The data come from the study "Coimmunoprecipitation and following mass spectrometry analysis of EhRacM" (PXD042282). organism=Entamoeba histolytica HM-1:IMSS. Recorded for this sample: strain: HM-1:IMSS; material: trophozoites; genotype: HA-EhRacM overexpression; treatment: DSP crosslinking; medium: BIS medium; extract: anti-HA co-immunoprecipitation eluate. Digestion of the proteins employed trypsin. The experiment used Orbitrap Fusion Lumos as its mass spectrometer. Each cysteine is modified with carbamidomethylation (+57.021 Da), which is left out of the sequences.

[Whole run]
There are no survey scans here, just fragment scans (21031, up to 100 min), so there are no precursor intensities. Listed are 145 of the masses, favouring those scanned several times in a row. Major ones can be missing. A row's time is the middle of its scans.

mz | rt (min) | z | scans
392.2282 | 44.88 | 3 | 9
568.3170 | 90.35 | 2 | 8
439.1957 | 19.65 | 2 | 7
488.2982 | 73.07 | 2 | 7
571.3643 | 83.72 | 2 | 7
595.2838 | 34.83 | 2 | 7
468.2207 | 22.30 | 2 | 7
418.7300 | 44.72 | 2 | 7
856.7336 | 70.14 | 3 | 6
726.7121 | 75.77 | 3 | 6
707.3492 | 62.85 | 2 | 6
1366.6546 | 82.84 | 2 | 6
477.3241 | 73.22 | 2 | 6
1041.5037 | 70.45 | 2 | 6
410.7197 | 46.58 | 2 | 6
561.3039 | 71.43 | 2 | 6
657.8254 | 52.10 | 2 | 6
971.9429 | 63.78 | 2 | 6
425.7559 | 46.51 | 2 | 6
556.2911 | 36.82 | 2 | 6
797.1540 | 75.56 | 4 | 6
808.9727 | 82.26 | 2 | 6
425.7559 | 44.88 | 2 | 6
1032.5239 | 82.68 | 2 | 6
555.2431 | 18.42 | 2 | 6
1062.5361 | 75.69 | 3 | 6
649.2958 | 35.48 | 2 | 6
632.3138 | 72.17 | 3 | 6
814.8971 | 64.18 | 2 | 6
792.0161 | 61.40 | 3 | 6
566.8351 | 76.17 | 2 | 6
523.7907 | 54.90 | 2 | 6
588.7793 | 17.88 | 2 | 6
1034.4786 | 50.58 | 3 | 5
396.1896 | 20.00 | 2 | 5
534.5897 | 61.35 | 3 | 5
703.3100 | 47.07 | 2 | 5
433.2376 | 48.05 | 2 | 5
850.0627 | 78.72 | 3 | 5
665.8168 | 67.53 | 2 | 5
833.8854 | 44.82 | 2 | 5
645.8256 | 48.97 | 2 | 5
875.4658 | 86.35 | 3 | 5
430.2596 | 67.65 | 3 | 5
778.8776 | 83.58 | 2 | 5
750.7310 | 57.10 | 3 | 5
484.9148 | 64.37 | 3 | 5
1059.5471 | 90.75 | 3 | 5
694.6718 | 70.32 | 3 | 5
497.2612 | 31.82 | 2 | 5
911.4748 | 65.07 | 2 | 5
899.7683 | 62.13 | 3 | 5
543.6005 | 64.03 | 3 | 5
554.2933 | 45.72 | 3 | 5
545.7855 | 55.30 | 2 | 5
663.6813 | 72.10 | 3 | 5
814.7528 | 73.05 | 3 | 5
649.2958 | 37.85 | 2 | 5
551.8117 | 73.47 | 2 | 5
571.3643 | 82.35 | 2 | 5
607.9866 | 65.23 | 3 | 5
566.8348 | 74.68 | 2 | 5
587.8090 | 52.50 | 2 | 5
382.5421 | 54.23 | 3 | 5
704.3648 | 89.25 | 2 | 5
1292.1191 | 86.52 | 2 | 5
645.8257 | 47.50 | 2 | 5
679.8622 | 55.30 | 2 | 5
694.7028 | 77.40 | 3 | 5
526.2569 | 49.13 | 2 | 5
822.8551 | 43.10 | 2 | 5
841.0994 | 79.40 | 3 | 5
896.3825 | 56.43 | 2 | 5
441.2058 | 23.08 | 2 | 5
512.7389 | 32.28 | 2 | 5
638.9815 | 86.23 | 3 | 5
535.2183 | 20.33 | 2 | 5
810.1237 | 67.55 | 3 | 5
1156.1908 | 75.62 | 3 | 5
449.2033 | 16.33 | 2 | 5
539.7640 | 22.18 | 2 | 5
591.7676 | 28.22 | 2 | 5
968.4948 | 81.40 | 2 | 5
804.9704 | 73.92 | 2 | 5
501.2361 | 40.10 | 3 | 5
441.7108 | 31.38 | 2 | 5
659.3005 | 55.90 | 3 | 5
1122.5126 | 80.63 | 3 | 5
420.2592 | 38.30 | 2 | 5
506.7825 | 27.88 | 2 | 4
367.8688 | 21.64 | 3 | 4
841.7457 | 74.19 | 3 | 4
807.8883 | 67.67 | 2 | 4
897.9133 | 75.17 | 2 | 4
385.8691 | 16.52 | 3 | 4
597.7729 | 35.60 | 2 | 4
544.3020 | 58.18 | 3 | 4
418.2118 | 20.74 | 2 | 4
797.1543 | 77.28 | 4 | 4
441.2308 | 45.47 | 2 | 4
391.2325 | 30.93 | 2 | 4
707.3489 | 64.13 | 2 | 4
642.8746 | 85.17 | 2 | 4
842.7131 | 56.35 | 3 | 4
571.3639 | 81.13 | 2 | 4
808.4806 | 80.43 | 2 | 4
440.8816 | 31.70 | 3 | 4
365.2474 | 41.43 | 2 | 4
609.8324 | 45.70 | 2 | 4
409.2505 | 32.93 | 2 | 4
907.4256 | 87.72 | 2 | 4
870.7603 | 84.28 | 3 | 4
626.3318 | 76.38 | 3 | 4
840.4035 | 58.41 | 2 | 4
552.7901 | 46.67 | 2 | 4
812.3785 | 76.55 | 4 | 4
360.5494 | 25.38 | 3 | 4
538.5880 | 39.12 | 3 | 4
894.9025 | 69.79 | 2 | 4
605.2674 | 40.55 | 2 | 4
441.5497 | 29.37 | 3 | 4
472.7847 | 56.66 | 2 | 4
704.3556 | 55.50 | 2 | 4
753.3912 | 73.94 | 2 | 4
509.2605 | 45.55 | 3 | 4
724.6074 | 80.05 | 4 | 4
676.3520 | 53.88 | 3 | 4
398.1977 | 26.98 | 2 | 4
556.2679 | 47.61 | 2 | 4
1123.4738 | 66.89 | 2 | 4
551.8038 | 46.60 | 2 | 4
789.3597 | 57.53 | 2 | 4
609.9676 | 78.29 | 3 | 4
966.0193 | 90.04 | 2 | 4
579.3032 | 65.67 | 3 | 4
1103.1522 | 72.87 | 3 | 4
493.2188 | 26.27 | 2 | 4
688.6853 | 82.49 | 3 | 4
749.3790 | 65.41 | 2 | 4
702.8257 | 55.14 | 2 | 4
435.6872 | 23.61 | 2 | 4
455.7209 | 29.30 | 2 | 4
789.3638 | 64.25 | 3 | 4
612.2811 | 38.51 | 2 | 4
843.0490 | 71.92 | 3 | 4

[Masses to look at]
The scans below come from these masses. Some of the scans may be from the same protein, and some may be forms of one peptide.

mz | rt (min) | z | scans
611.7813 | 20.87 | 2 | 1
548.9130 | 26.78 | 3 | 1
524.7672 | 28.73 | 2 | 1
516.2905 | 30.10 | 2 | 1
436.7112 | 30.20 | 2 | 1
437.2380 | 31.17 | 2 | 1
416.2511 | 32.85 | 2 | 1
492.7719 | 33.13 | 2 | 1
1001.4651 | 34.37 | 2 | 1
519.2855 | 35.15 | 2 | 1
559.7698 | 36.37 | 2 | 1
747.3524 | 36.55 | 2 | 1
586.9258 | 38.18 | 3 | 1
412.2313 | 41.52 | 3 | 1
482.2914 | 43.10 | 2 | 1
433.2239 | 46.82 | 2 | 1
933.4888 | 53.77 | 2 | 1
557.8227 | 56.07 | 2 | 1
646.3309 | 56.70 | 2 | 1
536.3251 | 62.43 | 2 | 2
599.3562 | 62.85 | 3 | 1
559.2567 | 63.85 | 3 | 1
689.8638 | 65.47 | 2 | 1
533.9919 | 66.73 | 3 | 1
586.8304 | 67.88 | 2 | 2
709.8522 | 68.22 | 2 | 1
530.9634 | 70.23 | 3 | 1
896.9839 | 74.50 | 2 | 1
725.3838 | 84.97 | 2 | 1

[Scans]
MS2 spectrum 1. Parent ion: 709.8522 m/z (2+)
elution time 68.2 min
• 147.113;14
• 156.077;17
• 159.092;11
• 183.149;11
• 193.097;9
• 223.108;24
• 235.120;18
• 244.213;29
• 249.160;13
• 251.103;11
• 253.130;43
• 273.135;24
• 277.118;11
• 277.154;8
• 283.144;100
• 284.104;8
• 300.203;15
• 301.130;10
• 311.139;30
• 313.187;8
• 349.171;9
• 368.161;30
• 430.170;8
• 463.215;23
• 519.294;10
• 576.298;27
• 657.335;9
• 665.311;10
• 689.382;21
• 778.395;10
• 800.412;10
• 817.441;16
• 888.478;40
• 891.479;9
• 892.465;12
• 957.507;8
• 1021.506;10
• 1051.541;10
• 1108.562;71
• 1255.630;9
Peak identities: y1 +K = 147.11; y3 +SD = 349.17; y4 +N = 463.22; y5 +L = 576.30; y6 +L = 689.38; y7 +Q = 817.44; y8 +A = 888.48; y9 +Y = 1051.54; y10 +G = 1108.56; y11 +F = 1255.63; b2 +YF = 311.14; b3 +G = 368.16; y7-NH3 = 800.41; a2 = 283.14; internal AQL = 313.19
Call: YFGYAQLLNSDK [very high, 99%]

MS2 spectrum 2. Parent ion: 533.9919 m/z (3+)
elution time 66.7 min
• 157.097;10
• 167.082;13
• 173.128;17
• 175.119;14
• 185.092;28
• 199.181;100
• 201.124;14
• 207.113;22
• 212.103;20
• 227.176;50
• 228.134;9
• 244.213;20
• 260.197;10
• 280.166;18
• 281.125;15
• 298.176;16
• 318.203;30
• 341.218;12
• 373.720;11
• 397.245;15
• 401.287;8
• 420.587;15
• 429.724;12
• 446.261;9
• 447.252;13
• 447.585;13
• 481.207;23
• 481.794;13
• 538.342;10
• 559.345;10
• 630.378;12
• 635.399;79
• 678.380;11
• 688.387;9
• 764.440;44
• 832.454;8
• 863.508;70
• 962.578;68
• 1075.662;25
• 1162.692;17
Peak identities: y1 +R = 175.12; y3 +II = 401.29; y4 +H = 538.34; y5 +P = 635.40; y5++ = 318.20; y6 +E = 764.44; y7 +V = 863.51; y8 +V = 962.58; y8++ = 481.79; y9 +I = 1075.66; y10 +S = 1162.69; y11++ +P = 630.38; y11+++ = 420.59; b2 +LL = 227.18; b3 +N = 341.22; y6-H2O++ = 373.72; a2 = 199.18; internal PS-CO = 157.10; internal PS-H2O = 167.08; internal SI-CO = 173.13; internal PS = 185.09; internal SI = 201.12; internal NP = 212.10; internal LN = 228.13; internal PSI-H2O = 280.17; internal PSI = 298.18; internal PSIV = 397.25
Call: LLNPSIVVEPHIIR [very high, 99%]

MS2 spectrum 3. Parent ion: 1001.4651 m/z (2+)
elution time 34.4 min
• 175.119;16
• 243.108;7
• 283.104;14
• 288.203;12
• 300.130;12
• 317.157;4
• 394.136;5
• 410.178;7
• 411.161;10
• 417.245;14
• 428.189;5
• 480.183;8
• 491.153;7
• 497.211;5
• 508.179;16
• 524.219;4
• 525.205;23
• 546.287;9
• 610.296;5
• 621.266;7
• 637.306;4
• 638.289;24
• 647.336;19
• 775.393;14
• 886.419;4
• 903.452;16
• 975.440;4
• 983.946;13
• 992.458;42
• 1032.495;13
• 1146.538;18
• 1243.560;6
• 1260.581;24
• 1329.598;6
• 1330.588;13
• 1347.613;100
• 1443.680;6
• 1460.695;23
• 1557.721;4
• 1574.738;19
Peak identities: y1 +R = 175.12; y2 +I = 288.20; y3 +E = 417.25; y4 +E = 546.29; y5 +T = 647.34; y6 +Q = 775.39; y7 +Q = 903.45; y8 +E = 1032.50; y9 +N = 1146.54; y10 +N = 1260.58; y11 +S = 1347.61; y12 +I = 1460.70; y13 +N = 1574.74; b3 +QGN = 300.13; b4 +Q = 428.19; y7-NH3 = 886.42; y10-NH3 = 1243.56; y11-H2O = 1329.60; y11-NH3 = 1330.59; y12-NH3 = 1443.68; y13-NH3 = 1557.72; b3-NH3 = 283.10; b4-H2O = 410.18; b4-NH3 = 411.16; b5-H2O = 524.22; b5-NH3 = 525.21; b6-H2O = 637.31; b6-NH3 = 638.29; precursor-H2O++ = 992.46; internal NQ = 243.11
Call: QGNQNISNNEQQTEEIR [very high, 99%]

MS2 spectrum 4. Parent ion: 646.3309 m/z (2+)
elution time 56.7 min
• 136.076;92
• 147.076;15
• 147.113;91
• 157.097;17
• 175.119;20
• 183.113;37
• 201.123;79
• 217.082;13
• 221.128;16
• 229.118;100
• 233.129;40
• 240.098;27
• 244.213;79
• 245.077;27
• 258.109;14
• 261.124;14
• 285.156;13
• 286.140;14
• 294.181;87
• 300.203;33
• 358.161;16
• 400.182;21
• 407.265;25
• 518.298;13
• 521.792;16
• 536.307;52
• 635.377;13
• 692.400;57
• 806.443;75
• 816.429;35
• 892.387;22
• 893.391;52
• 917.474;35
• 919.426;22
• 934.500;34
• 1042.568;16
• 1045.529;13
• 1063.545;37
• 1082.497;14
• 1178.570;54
Peak identities: y1 +K = 147.11; y2 +F = 294.18; y3 +I = 407.27; y4 +E = 536.31; y5 +V = 635.38; y6 +G = 692.40; y7 +N = 806.44; y8 +Q = 934.50; y9 +E = 1063.55; y10 +D = 1178.57; b2 +LD = 229.12; b3 +E = 358.16; y4-H2O = 518.30; y8-NH3 = 917.47; y9-H2O = 1045.53; a2 = 201.12; internal GV = 157.10; internal DE-CO = 217.08; internal EQ-H2O = 240.10; internal DE = 245.08; internal EQ = 258.11; internal GVE = 286.14; internal NGVE = 400.18
Call: LDEQNGVEIFK [very high, 99%]

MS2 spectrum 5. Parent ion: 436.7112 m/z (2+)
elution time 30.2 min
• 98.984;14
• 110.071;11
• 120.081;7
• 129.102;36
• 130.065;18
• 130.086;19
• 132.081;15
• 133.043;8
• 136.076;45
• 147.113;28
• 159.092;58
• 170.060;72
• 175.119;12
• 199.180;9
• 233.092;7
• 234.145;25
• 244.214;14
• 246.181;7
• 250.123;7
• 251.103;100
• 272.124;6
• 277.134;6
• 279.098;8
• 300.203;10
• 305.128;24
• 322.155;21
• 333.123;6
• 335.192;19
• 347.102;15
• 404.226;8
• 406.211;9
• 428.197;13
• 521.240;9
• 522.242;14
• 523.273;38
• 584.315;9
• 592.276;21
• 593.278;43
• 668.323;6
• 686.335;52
Peak identities: y1 +K = 147.11; y2 +S = 234.15; y3 +T = 335.19; y5 +ST = 523.27; y6 +Y = 686.34; y1-H2O = 129.10; y1-NH3 = 130.09; y6-H2O = 668.32; a2 = 322.16; precursor-NH3++ = 428.20; immonium Y = 136.08; immonium W = 159.09
Call: WYSTTSK [very high, 99%]

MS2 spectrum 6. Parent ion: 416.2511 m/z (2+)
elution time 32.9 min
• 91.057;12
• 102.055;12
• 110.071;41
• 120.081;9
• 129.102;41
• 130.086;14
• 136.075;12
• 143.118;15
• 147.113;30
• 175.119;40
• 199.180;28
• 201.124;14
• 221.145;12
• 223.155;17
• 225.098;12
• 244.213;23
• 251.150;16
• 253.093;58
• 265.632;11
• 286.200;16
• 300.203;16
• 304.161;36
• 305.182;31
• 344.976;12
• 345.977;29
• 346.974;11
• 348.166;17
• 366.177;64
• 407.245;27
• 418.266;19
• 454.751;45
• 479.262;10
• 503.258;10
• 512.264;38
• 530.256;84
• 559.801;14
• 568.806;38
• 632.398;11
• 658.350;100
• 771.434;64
Peak identities: y1 +K = 147.11; y3 +GT = 305.18; y4 +I = 418.27; y6 +TL = 632.40; y1-H2O = 129.10; y1-NH3 = 130.09; y4-NH3++ = 201.12; precursor-H2O++ = 407.25
Call: QATLIGTK [high, 90%]
Probably mixed in: ILDHIKPEER/3 at m/z 417.24, with y1 = 175.12; y2 = 304.16; b4 = 479.26; y4 = 530.26; y5 = 658.35; y6 = 771.43

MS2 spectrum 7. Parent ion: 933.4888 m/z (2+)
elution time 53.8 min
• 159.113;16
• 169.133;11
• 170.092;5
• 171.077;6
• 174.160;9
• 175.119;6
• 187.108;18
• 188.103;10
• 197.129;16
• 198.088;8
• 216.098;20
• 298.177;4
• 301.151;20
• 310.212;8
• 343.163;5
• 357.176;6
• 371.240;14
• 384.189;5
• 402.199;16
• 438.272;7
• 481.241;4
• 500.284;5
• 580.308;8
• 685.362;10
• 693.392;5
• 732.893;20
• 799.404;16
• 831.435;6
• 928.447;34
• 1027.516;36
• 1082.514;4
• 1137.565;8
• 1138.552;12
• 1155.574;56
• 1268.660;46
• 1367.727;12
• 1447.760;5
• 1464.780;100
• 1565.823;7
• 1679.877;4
Peak identities: y1 +R = 175.12; y3 +PV = 371.24; y4 +E = 500.28; y6 +GQ = 685.36; y7 +N = 799.40; y8 +E = 928.45; y9 +V = 1027.52; y10 +Q = 1155.57; y11 +I = 1268.66; y12 +V = 1367.73; y13 +P = 1464.78; y13++ = 732.89; y14 +T = 1565.82; y15 +N = 1679.88; b2 +SV = 187.11; b3 +N = 301.15; b4 +T = 402.20; y10-H2O = 1137.57; y10-NH3 = 1138.55; y13-NH3 = 1447.76; y15-H2O++ = 831.44; b4-H2O = 384.19; b5-H2O = 481.24; b6-H2O = 580.31; b7-H2O = 693.39; a2 = 159.11; internal PV-CO = 169.13; internal NT-CO = 188.10; internal PV = 197.13; internal NT-H2O = 198.09; internal NT = 216.10; internal TPV = 298.18; internal PVI = 310.21; internal VEN = 343.16; internal QVE = 357.18; internal PVIQ = 438.27
Call: SVNTPVIQVENGQEPVR [very high, 99%]

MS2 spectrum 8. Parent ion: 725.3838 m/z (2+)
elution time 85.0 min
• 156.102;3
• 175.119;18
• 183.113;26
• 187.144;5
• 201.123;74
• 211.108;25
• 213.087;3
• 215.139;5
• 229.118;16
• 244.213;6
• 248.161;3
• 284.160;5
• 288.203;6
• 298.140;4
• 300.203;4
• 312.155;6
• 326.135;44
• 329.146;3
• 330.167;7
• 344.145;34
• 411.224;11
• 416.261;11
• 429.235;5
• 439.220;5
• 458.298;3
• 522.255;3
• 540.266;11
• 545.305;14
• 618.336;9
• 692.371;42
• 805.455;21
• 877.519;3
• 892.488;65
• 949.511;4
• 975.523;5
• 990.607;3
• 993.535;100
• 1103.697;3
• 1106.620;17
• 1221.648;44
Peak identities: y1 +R = 175.12; y2 +I = 288.20; y3 +Q = 416.26; y4 +E = 545.31; y5 +F = 692.37; y6 +L = 805.46; y7 +S = 892.49; y8 +T = 993.54; y9 +I = 1106.62; y10 +D = 1221.65; b2 +EV = 229.12; b3 +D = 344.15; y8-H2O = 975.52; b2-H2O = 211.11; b3-H2O = 326.14; b4-H2O = 439.22; b5-H2O = 540.27; a2 = 201.12; internal IT-CO = 187.14; internal IT = 215.14; internal DIT-H2O = 312.16; internal DIT = 330.17; internal VDIT = 429.24
Call: EVDITSLFEQIR [very high, 99%]

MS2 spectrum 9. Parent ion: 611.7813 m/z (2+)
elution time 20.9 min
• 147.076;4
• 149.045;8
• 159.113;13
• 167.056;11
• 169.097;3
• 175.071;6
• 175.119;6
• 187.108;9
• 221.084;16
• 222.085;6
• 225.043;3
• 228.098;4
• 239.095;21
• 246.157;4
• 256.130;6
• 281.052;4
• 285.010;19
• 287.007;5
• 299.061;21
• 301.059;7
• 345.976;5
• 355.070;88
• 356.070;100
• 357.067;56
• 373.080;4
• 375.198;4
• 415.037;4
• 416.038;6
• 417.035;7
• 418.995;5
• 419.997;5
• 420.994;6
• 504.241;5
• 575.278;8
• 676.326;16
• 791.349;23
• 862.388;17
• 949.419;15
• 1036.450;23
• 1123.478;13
Peak identities: y1 +R = 175.12; y2 +A = 246.16; y3 +E = 375.20; y4 +E = 504.24; y5 +A = 575.28; y6 +T = 676.33; y7 +D = 791.35; y8 +A = 862.39; y9 +S = 949.42; y10 +S = 1036.45; y11 +S = 1123.48; b2 +VS = 187.11; b2-H2O = 169.10; b3-H2O = 256.13; a2 = 159.11
Call: VSSSADTAEEAR [very high, 99%]

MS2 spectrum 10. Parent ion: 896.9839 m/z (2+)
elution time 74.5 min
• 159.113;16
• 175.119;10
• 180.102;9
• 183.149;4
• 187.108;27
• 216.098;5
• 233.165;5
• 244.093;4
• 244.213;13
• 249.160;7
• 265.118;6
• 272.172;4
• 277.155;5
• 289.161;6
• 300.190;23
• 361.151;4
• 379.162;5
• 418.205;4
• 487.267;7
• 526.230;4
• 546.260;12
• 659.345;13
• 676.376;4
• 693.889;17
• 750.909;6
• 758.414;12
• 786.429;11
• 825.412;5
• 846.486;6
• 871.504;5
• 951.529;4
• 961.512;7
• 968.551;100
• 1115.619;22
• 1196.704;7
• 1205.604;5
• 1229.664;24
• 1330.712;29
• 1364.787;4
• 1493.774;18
Peak identities: y1 +R = 175.12; y2 +N = 289.16; y3 +E = 418.21; y4 +Q = 546.26; y5 +I = 659.35; y6 +V = 758.41; y7 +I = 871.50; y8 +P = 968.55; y9 +F = 1115.62; y10 +N = 1229.66; y11 +T = 1330.71; y12 +Y = 1493.77; b2 +SV = 187.11; b3 +I = 300.19; b7 = 825.41; y8-NH3 = 951.53; a2 = 159.11; internal TN = 216.10; internal EN = 244.09; internal IY-CO = 249.16; internal YT = 265.12; internal IY = 277.16; internal YTN-H2O = 361.15; internal YTN = 379.16; internal YTNF = 526.23
Call: SVIYTNFPIVIQENR [very high, 99%]

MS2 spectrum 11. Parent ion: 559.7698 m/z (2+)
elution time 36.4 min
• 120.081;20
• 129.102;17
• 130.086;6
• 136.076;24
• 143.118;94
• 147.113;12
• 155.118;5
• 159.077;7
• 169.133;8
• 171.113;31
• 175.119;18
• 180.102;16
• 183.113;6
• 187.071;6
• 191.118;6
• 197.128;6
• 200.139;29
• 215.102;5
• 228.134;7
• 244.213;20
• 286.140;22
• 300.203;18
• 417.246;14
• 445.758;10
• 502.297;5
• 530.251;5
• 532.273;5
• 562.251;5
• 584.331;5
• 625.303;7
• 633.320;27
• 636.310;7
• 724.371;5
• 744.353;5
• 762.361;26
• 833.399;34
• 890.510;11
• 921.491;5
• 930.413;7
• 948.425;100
Peak identities: y1 +R = 175.12; y3 +LE = 417.25; y4 +D = 532.27; y5 +T = 633.32; y6 +E = 762.36; y7 +A = 833.40; y8 +D = 948.43; b2 +AV = 171.11; b3 +D = 286.14; y6-H2O = 744.35; y8-H2O = 930.41; a2 = 143.12; internal DA-CO = 159.08; internal DA = 187.07; internal VD = 215.10
Call: AVDAETDLER [very high, 99%]

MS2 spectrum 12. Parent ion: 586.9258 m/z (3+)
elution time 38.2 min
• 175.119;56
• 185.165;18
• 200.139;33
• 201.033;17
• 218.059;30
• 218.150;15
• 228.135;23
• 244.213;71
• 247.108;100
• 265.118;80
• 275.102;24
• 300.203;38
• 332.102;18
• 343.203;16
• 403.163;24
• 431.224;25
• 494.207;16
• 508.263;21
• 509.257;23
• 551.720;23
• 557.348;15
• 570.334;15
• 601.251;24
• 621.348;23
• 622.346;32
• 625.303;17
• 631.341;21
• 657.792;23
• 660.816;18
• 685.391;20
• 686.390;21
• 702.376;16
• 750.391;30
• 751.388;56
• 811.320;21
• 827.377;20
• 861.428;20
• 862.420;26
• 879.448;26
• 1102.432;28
Peak identities: y1 +R = 175.12; y7 = 827.38; y8++ +C = 494.21; y9 +D = 1102.43; y9++ = 551.72; y10++ +V = 601.25; y11++ +L = 657.79; b2 +GC = 218.06; b3 +N = 332.10
Call: GCNILVDCSDNHQAR [very high, 99%]

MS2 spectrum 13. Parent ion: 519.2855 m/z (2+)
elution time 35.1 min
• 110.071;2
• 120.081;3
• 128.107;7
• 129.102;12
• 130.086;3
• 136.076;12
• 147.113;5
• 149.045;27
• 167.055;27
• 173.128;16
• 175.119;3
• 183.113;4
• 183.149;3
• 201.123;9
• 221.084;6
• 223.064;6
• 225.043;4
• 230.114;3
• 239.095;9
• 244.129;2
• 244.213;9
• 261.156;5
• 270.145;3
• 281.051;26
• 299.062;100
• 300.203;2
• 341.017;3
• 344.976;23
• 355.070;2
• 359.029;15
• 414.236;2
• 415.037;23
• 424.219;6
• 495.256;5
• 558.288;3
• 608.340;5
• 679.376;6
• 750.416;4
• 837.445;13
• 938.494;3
Peak identities: y1 +K = 147.11; y2 +N = 261.16; y3 +Y = 424.22; y4 +A = 495.26; y5 +L = 608.34; y6 +A = 679.38; y7 +A = 750.42; y8 +S = 837.45; y9 +T = 938.49; b2 +VT = 201.12; y1-H2O = 129.10; y1-NH3 = 130.09; y2-NH3 = 244.13; b2-H2O = 183.11; b3-H2O = 270.15; a2 = 173.13; internal SAA = 230.11; immonium Y = 136.08
Call: VTSAALAYNK [very high, 99%]

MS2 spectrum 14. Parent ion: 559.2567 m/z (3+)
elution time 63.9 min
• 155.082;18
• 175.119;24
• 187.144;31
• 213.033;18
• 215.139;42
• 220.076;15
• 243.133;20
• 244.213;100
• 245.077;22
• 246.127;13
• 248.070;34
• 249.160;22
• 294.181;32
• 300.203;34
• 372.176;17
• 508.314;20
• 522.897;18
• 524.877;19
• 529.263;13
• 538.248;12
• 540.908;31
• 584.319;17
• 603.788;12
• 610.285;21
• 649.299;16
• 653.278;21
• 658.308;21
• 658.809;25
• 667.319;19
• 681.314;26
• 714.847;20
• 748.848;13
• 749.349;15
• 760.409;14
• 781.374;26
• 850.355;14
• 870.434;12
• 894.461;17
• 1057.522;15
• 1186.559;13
Peak identities: y2 +FK = 294.18; y4 +DE = 538.25; y5 +D = 653.28; y6 +K = 781.37; y7 +L = 894.46; y8 +Y = 1057.52; y8++ = 529.26; y9 +E = 1186.56; y10++ +E = 658.31; y11++ +L = 714.85; b2 +SC = 248.07; y10-H2O++ = 649.30; a2 = 220.08; internal LEE = 372.18; y10++ isotope = 658.81
Call: SCLEEYLKDDEFK [very high, 99%]

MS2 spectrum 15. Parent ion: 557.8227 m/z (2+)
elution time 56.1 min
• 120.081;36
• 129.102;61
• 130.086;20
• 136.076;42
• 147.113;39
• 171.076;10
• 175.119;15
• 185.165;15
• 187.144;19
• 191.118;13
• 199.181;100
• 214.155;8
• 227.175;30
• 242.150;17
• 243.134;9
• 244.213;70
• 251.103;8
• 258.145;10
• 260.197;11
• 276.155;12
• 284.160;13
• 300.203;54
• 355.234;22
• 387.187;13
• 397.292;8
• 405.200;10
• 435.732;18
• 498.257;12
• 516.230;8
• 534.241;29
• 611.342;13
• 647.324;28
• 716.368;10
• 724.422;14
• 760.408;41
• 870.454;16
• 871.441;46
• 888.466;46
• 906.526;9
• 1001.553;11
Peak identities: y1 +K = 147.11; y2 +E = 276.16; y3 +E = 405.20; y4 +E = 534.24; y5 +I = 647.32; y6 +L = 760.41; y7 +Q = 888.47; y8 +I = 1001.55; b2 +II = 227.18; b3 +Q = 355.23; y1-H2O = 129.10; y1-NH3 = 130.09; y2-H2O = 258.15; y3-H2O = 387.19; y4-H2O = 516.23; y7-H2O = 870.45; y7-NH3 = 871.44; y7-H2O++ = 435.73; a2 = 199.18; internal IQ-CO = 214.16; internal IQ = 242.15; internal IE = 243.13
Call: IIQLIEEEK [very high, 99%]

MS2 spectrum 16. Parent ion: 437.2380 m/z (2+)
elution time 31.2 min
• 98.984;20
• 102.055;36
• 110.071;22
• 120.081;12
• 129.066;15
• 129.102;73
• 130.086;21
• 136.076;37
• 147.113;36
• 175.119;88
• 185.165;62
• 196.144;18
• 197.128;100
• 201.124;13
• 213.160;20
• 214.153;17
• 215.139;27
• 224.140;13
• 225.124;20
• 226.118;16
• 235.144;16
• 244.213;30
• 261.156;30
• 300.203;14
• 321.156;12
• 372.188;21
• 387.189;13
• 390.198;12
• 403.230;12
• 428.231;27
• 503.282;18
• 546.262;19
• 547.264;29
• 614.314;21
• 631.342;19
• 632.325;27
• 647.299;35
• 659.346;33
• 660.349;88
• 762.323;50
Peak identities: y1 +K = 147.11; y2 +N = 261.16; y3 +E = 390.20; y4 +L = 503.28; y5 +E = 632.33; y1-H2O = 129.10; y1-NH3 = 130.09; y3-H2O = 372.19; y5-H2O = 614.31; b2-H2O = 224.14; b2-NH3 = 225.12; a2 = 214.15; precursor-H2O++ = 428.23; immonium E = 102.06
Call: QIELENK [high, 95%]

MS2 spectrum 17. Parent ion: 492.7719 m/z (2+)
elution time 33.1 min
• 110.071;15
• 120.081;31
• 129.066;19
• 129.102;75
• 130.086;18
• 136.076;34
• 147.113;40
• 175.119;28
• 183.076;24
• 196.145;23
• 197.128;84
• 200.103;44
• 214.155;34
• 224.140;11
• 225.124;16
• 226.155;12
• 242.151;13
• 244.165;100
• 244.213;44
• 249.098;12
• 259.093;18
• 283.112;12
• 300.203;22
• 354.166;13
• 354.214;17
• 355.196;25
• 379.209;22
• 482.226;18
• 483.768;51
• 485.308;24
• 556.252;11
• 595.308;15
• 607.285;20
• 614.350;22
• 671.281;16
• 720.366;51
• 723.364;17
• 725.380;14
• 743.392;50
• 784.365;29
Peak identities: y1 +K = 147.11; y2 +P = 244.17; y4 +IQ = 485.31; y5 +E = 614.35; y6 +E = 743.39; b2 +QI = 242.15; y1-H2O = 129.10; y1-NH3 = 130.09; y2-H2O = 226.16; y3-H2O = 354.21; y3-NH3 = 355.20; y6-H2O = 725.38; b2-H2O = 224.14; b2-NH3 = 225.12; b3-NH3 = 354.17; b4-H2O = 482.23; b5-H2O = 595.31; b6-H2O = 723.36; a2 = 214.16; precursor-H2O++ = 483.77; internal EE = 259.09
Call: QIEEIQPK [very high, 99%]

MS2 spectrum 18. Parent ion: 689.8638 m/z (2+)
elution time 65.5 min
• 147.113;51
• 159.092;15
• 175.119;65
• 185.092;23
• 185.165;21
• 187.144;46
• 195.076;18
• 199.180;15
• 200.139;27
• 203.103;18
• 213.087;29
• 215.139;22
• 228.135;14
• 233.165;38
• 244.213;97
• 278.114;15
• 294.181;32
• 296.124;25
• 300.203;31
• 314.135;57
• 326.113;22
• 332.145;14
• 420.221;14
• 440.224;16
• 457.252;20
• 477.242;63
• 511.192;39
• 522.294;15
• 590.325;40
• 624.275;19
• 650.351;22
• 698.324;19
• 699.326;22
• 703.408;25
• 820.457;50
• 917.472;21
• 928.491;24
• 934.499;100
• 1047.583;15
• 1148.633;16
Peak identities: y1 +K = 147.11; y2 +F = 294.18; y4 +EV = 522.29; y5 +Q = 650.35; y7 +GI = 820.46; y8 +N = 934.50; y9 +I = 1047.58; y10 +T = 1148.63; b3 +ETT = 332.15; y8-NH3 = 917.47; b2-H2O = 213.09; b3-H2O = 314.14; a2 = 203.10
Call: ETTINGIQEVFK [very high, 99%]

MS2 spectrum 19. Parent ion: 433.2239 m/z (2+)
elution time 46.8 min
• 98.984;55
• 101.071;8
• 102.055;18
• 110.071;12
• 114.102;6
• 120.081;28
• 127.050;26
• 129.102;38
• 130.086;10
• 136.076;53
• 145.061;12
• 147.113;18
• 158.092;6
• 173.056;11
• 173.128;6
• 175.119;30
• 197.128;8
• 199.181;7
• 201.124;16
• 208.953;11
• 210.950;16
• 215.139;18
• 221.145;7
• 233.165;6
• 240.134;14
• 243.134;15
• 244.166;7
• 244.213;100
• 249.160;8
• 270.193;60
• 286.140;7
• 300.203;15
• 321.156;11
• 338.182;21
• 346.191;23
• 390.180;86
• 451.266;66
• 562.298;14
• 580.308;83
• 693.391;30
Peak identities: y1 +R = 175.12; y2 +Y = 338.18; y3 +L = 451.27; y4 +E = 580.31; y5 +L = 693.39; b2 +GD = 173.06; b3 +L = 286.14; y1-NH3 = 158.09; y2-NH3 = 321.16; y4-H2O = 562.30; a2 = 145.06; immonium E = 102.06; immonium Y = 136.08
Call: GDLELYR [very high, 99%]

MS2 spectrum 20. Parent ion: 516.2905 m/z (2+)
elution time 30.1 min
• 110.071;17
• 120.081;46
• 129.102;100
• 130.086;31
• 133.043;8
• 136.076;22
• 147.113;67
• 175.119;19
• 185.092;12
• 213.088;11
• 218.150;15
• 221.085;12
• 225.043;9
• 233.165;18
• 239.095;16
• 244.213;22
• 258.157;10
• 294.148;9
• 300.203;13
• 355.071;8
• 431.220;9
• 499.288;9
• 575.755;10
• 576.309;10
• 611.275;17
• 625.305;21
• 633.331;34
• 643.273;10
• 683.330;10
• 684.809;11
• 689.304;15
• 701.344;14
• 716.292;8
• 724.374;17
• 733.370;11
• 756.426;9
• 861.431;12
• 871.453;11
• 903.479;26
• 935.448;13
Peak identities: y1 +K = 147.11; y2 +A = 218.15; y7 = 733.37; y9 +GI = 903.48; b7 = 701.34; y1-H2O = 129.10; y1-NH3 = 130.09; b7-H2O = 683.33
Call: KGIDDATLAK [very high, 99%]

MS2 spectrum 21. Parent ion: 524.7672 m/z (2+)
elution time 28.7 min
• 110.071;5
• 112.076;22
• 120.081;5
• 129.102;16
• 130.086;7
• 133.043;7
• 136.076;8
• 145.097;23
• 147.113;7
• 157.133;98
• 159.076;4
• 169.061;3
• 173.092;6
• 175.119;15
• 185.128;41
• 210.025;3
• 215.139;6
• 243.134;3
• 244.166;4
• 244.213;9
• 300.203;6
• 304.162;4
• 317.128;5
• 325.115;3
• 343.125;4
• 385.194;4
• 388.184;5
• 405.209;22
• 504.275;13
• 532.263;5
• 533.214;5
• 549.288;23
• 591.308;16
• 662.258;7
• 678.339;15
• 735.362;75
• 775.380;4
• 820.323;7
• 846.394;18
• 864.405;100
Peak identities: y1 +R = 175.12; y2 +E = 304.16; y3 +T = 405.21; y4 +V = 504.28; y5 +S = 591.31; y6 +S = 678.34; y7 +G = 735.36; y8 +E = 864.41; b2 +AL = 185.13; y3-NH3 = 388.18; y8-H2O = 846.39; a2 = 157.13; internal LE-CO = 215.14; internal LE = 243.13
Call: ALEGSSVTER [very high, 99%]

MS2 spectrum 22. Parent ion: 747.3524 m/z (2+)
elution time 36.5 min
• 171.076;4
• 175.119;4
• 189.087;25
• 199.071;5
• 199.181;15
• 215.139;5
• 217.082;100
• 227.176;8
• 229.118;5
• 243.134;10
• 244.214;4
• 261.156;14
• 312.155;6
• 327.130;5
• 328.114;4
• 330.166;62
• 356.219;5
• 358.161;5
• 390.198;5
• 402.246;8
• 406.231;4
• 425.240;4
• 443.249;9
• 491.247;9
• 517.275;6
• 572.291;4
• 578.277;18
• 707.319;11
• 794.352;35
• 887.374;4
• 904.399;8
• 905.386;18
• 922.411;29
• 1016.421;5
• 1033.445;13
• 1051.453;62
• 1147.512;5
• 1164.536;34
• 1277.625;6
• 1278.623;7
Peak identities: y2 +NK = 261.16; y3 +E = 390.20; y4 +T = 491.25; y5 +S = 578.28; y6 +E = 707.32; y7 +S = 794.35; y8 +Q = 922.41; y9 +E = 1051.45; y10 +L = 1164.54; y11 +L = 1277.63; b2 +SE = 217.08; b3 +L = 330.17; b4 +L = 443.25; b5 +E = 572.29; y8-H2O = 904.40; y8-NH3 = 905.39; y9-H2O = 1033.45; y10-NH3 = 1147.51; b2-H2O = 199.07; b3-H2O = 312.16; b4-H2O = 425.24; a2 = 189.09; internal LL-CO = 199.18; internal EL-CO = 215.14; internal LL = 227.18; internal EL = 243.13; internal ELL = 356.22; y11 isotope = 1278.62
Call: SELLEQSESTENK [very high, 99%]

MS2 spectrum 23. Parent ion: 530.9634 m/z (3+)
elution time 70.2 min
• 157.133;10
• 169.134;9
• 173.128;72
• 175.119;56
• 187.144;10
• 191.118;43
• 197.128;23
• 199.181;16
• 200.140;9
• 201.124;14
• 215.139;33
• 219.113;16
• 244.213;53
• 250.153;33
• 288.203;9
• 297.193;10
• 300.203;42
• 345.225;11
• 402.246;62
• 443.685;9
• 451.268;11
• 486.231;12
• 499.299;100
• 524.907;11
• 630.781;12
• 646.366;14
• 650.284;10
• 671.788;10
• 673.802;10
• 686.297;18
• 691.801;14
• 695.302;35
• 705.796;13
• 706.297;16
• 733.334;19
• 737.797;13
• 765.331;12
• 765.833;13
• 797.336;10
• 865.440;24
Peak identities: y1 +R = 175.12; y3 +LY = 451.27; y7 = 865.44; a2 = 215.14
Call: EIELLKGDLELYR [high, 90%]

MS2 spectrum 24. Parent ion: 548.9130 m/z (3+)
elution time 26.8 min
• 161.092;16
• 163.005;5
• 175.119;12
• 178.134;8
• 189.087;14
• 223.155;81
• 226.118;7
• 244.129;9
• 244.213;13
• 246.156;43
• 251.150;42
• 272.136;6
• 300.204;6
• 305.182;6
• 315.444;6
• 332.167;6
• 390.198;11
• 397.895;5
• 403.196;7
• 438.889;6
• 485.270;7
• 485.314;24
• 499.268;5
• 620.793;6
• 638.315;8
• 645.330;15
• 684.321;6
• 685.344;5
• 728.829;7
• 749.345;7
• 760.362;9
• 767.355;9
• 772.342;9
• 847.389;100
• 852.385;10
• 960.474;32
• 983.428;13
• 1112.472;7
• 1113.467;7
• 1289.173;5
Peak identities: y3 +NEK = 390.20; y5 +TF = 638.32; y6 +E = 767.36; y8 +SE = 983.43; y9 +E = 1112.47; y10++ +K = 620.79; y12++ +TD = 728.83; y13++ +S = 772.34; b2 +TS = 189.09; a2 = 161.09; y9 isotope = 1113.47
Call: TSTDKESEETFNEK [very high, 99%]
Probably mixed in: HISDNGLDAR/2 at m/z 549.27, with y1 = 175.12; y2 = 246.16; b2 = 251.15; y6 = 645.33; y7 = 760.36; y8 = 847.39; b8 = 852.39; y9 = 960.47

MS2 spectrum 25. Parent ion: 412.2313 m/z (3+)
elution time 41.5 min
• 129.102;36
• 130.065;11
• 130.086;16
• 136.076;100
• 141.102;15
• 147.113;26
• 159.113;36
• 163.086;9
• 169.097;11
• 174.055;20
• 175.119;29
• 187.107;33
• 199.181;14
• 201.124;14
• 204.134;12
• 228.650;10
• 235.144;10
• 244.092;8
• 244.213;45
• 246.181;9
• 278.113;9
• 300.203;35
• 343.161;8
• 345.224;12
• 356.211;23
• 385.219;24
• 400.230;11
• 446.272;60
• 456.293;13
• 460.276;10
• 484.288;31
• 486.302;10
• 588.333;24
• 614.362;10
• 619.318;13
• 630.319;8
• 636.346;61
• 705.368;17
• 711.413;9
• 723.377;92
Peak identities: y1 +K = 147.11; y2 +V = 246.18; y4 +DV = 460.28; y6 +GA = 588.33; b3 +LRD = 385.22; b4 +V = 484.29; y1-H2O = 129.10; y1-NH3 = 130.09; b5-NH3 = 630.32; a4 = 456.29; internal GAD = 244.09; internal GADV = 343.16; immonium Y = 136.08
Call: LRDVYGADVVK [very high, 99%]

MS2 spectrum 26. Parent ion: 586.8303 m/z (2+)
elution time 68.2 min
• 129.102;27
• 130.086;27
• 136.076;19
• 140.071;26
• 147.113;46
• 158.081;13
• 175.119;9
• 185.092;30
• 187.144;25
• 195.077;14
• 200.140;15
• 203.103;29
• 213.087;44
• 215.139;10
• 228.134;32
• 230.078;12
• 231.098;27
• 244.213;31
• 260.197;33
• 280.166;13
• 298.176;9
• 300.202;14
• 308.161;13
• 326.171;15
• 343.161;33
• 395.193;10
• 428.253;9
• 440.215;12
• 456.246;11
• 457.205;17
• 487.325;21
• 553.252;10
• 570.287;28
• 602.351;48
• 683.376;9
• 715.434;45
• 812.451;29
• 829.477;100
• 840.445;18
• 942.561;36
Peak identities: y1 +K = 147.11; y2 +I = 260.20; y4 +NI = 487.33; y5 +D = 602.35; y6 +L = 715.43; y7 +N = 829.48; y8 +I = 942.56; b2 +ET = 231.10; y1-H2O = 129.10; y1-NH3 = 130.09; y7-NH3 = 812.45; b2-H2O = 213.09; b3-H2O = 326.17; b4-H2O = 440.22; a2 = 203.10; internal TI-CO = 187.14; internal IN-CO = 200.14; internal TI = 215.14; internal IN = 228.13; internal DN = 230.08; internal NLD = 343.16; internal INLD = 456.25; internal NLDN = 457.21
Call: ETINLDNIIK [very high, 99%]

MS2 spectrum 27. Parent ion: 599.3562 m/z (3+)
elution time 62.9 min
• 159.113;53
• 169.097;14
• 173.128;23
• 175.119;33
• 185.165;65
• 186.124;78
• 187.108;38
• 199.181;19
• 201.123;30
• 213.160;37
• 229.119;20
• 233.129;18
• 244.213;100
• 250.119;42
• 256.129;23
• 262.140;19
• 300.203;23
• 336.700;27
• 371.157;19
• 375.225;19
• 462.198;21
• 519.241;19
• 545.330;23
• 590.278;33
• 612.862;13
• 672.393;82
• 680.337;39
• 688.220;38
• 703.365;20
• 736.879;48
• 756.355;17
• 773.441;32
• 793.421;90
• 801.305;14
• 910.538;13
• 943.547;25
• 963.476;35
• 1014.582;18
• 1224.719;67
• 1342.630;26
Peak identities: y2 +DK = 262.14; y3 +I = 375.23; y6 +PTV = 672.39; y6++ = 336.70; y7 +T = 773.44; y9 +GL = 943.55; y10 +A = 1014.58; y12 +PL = 1224.72; y12++ = 612.86; b2 +VS = 187.11; b10 = 910.54; b2-H2O = 169.10; b3-H2O = 256.13; a2 = 159.11
Call: VSSIGKPLAGLTPTVIDK [very high, 99%]
Probably mixed in: NYPGSEIAPYIAGGEEK/3 at m/z 598.96, with y5 = 519.24; y6 = 590.28; y7 = 703.37; y9 = 963.48

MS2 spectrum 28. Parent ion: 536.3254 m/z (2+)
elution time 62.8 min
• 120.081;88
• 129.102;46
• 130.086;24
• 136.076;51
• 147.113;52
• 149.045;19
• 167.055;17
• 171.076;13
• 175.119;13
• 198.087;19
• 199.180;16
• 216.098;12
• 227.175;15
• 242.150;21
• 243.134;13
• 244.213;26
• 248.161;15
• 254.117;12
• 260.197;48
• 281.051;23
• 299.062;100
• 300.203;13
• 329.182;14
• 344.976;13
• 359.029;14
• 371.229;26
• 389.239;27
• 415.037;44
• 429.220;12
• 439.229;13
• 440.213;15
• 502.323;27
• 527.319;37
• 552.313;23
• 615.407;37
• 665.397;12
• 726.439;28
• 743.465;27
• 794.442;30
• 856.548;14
Peak identities: y1 +K = 147.11; y2 +L = 260.20; y3 +E = 389.24; y4 +I = 502.32; y5 +L = 615.41; y6 +Q = 743.47; y7 +I = 856.55; b2 +QS = 216.10; b3 +I = 329.18; y1-H2O = 129.10; y1-NH3 = 130.09; y3-H2O = 371.23; y6-NH3 = 726.44; b2-H2O = 198.09; b4-H2O = 439.23; b4-NH3 = 440.21; b5-H2O = 552.31; b6-H2O = 665.40; b7-H2O = 794.44; precursor-H2O++ = 527.32; internal LI-CO = 199.18; internal LI = 227.18; internal IQ = 242.15; internal IE = 243.13
Call: QSIQLIELK [very high, 99%]

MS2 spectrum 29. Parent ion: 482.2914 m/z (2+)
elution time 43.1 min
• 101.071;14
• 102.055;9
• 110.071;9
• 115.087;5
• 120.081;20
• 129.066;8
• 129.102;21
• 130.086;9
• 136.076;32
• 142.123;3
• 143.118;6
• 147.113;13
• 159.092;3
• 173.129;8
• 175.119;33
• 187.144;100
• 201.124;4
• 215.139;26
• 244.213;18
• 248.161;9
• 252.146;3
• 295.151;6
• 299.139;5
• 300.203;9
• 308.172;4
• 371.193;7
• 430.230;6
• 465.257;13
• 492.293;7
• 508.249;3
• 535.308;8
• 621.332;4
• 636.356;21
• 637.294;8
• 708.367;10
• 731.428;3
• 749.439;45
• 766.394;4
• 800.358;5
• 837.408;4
Peak identities: y1 +K = 147.11; y2 +T = 248.16; y5 +SSI = 535.31; y6 +T = 636.36; y7 +I = 749.44; b2 +TI = 215.14; y1-H2O = 129.10; y1-NH3 = 130.09; y7-H2O = 731.43; a2 = 187.14; internal SI-CO = 173.13; internal SI = 201.12
Call: TIITSSITK [very high, 99%]

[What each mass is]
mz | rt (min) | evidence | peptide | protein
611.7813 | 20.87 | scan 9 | VSSSADTAEEAR | Villin, putative (C4LYC0)
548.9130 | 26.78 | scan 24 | TSTDKESEETFNEK | Long chain 3-ketoacyl-CoA thiolase (C4M306)
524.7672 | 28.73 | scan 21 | ALEGSSVTER | Villin, putative (C4LYC0)
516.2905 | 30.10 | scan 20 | KGIDDATLAK | Villin, putative (C4LYC0)
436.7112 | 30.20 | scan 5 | WYSTTSK | Villin, putative (C4LYC0)
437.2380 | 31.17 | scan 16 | QIELENK | Villin, putative (C4LYC0)
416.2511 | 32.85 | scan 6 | QATLIGTK | Villin, putative (C4LYC0)
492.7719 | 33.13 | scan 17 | QIEEIQPK | Long chain 3-ketoacyl-CoA thiolase (C4M306)
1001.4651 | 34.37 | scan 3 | QGNQNISNNEQQTEEIR | Villin, putative (C4LYC0)
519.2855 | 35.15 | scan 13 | VTSAALAYNK | Villin, putative (C4LYC0)
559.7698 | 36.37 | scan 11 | AVDAETDLER | Villin, putative (C4LYC0)
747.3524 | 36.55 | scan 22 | SELLEQSESTENK | Long chain 3-ketoacyl-CoA thiolase (C4M306)
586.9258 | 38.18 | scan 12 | GCNILVDCSDNHQAR | Molybdenum cofactor synthesis protein3, putative (C4LYY8)
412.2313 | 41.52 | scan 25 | LRDVYGADVVK | Villin, putative (C4LYC0)
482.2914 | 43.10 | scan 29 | TIITSSITK | Long chain 3-ketoacyl-CoA thiolase (C4M306)
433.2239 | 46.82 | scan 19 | GDLELYR | Villin, putative (C4LYC0)
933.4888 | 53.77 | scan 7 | SVNTPVIQVENGQEPVR | Villin, putative (C4LYC0)
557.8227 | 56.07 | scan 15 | IIQLIEEEK | Long chain 3-ketoacyl-CoA thiolase (C4M306)
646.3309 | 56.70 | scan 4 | LDEQNGVEIFK | Molybdenum cofactor synthesis protein3, putative (C4LYY8)
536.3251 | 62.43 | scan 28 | QSIQLIELK | Villin, putative (C4LYC0)
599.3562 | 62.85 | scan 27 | VSSIGKPLAGLTPTVIDK | Long chain 3-ketoacyl-CoA thiolase (C4M306)
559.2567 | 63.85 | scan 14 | SCLEEYLKDDEFK | Villin, putative (C4LYC0)
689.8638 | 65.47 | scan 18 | ETTINGIQEVFK | Long chain 3-ketoacyl-CoA thiolase (C4M306)
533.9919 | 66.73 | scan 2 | LLNPSIVVEPHIIR | Molybdenum cofactor synthesis protein3, putative (C4LYY8)
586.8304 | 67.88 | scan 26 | ETINLDNIIK | Long chain 3-ketoacyl-CoA thiolase (C4M306)
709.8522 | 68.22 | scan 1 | YFGYAQLLNSDK | Villin, putative (C4LYC0)
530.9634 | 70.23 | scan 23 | EIELLKGDLELYR | Villin, putative (C4LYC0)
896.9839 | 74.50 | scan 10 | SVIYTNFPIVIQENR | Long chain 3-ketoacyl-CoA thiolase (C4M306)
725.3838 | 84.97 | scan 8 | EVDITSLFEQIR | Long chain 3-ketoacyl-CoA thiolase (C4M306)

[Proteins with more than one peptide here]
- Scans 1, 3, 5, 6, 7, 9, 11, 13, 14, 16, 19, 20, 21, 23, 25 and 28: 16 peptides of Villin, putative (EHI_007480, C4LYC0). These scans cover residues 15-24, 37-46, 78-89, 157-166, 176-183, 194-210, 214-222, 250-256, 263-275, 397-407, 447-453, 537-546, 553-569, 598-609 and 617-629 of its 657 residues.
- Scans 2, 4 and 12: 3 peptides of Molybdenum cofactor synthesis protein3, putative (EHI_118040, C4LYY8). These scans cover residues 89-128 of its 250 residues.
- Scans 8, 10, 15, 17, 18, 22, 24, 26, 27 and 29: 10 peptides of Long chain 3-ketoacyl-CoA thiolase (EHI_074170, C4M306). These scans cover residues 41-49, 103-117, 162-175, 265-277, 286-303, 439-447, 450-461 and 502-531 of its 543 residues.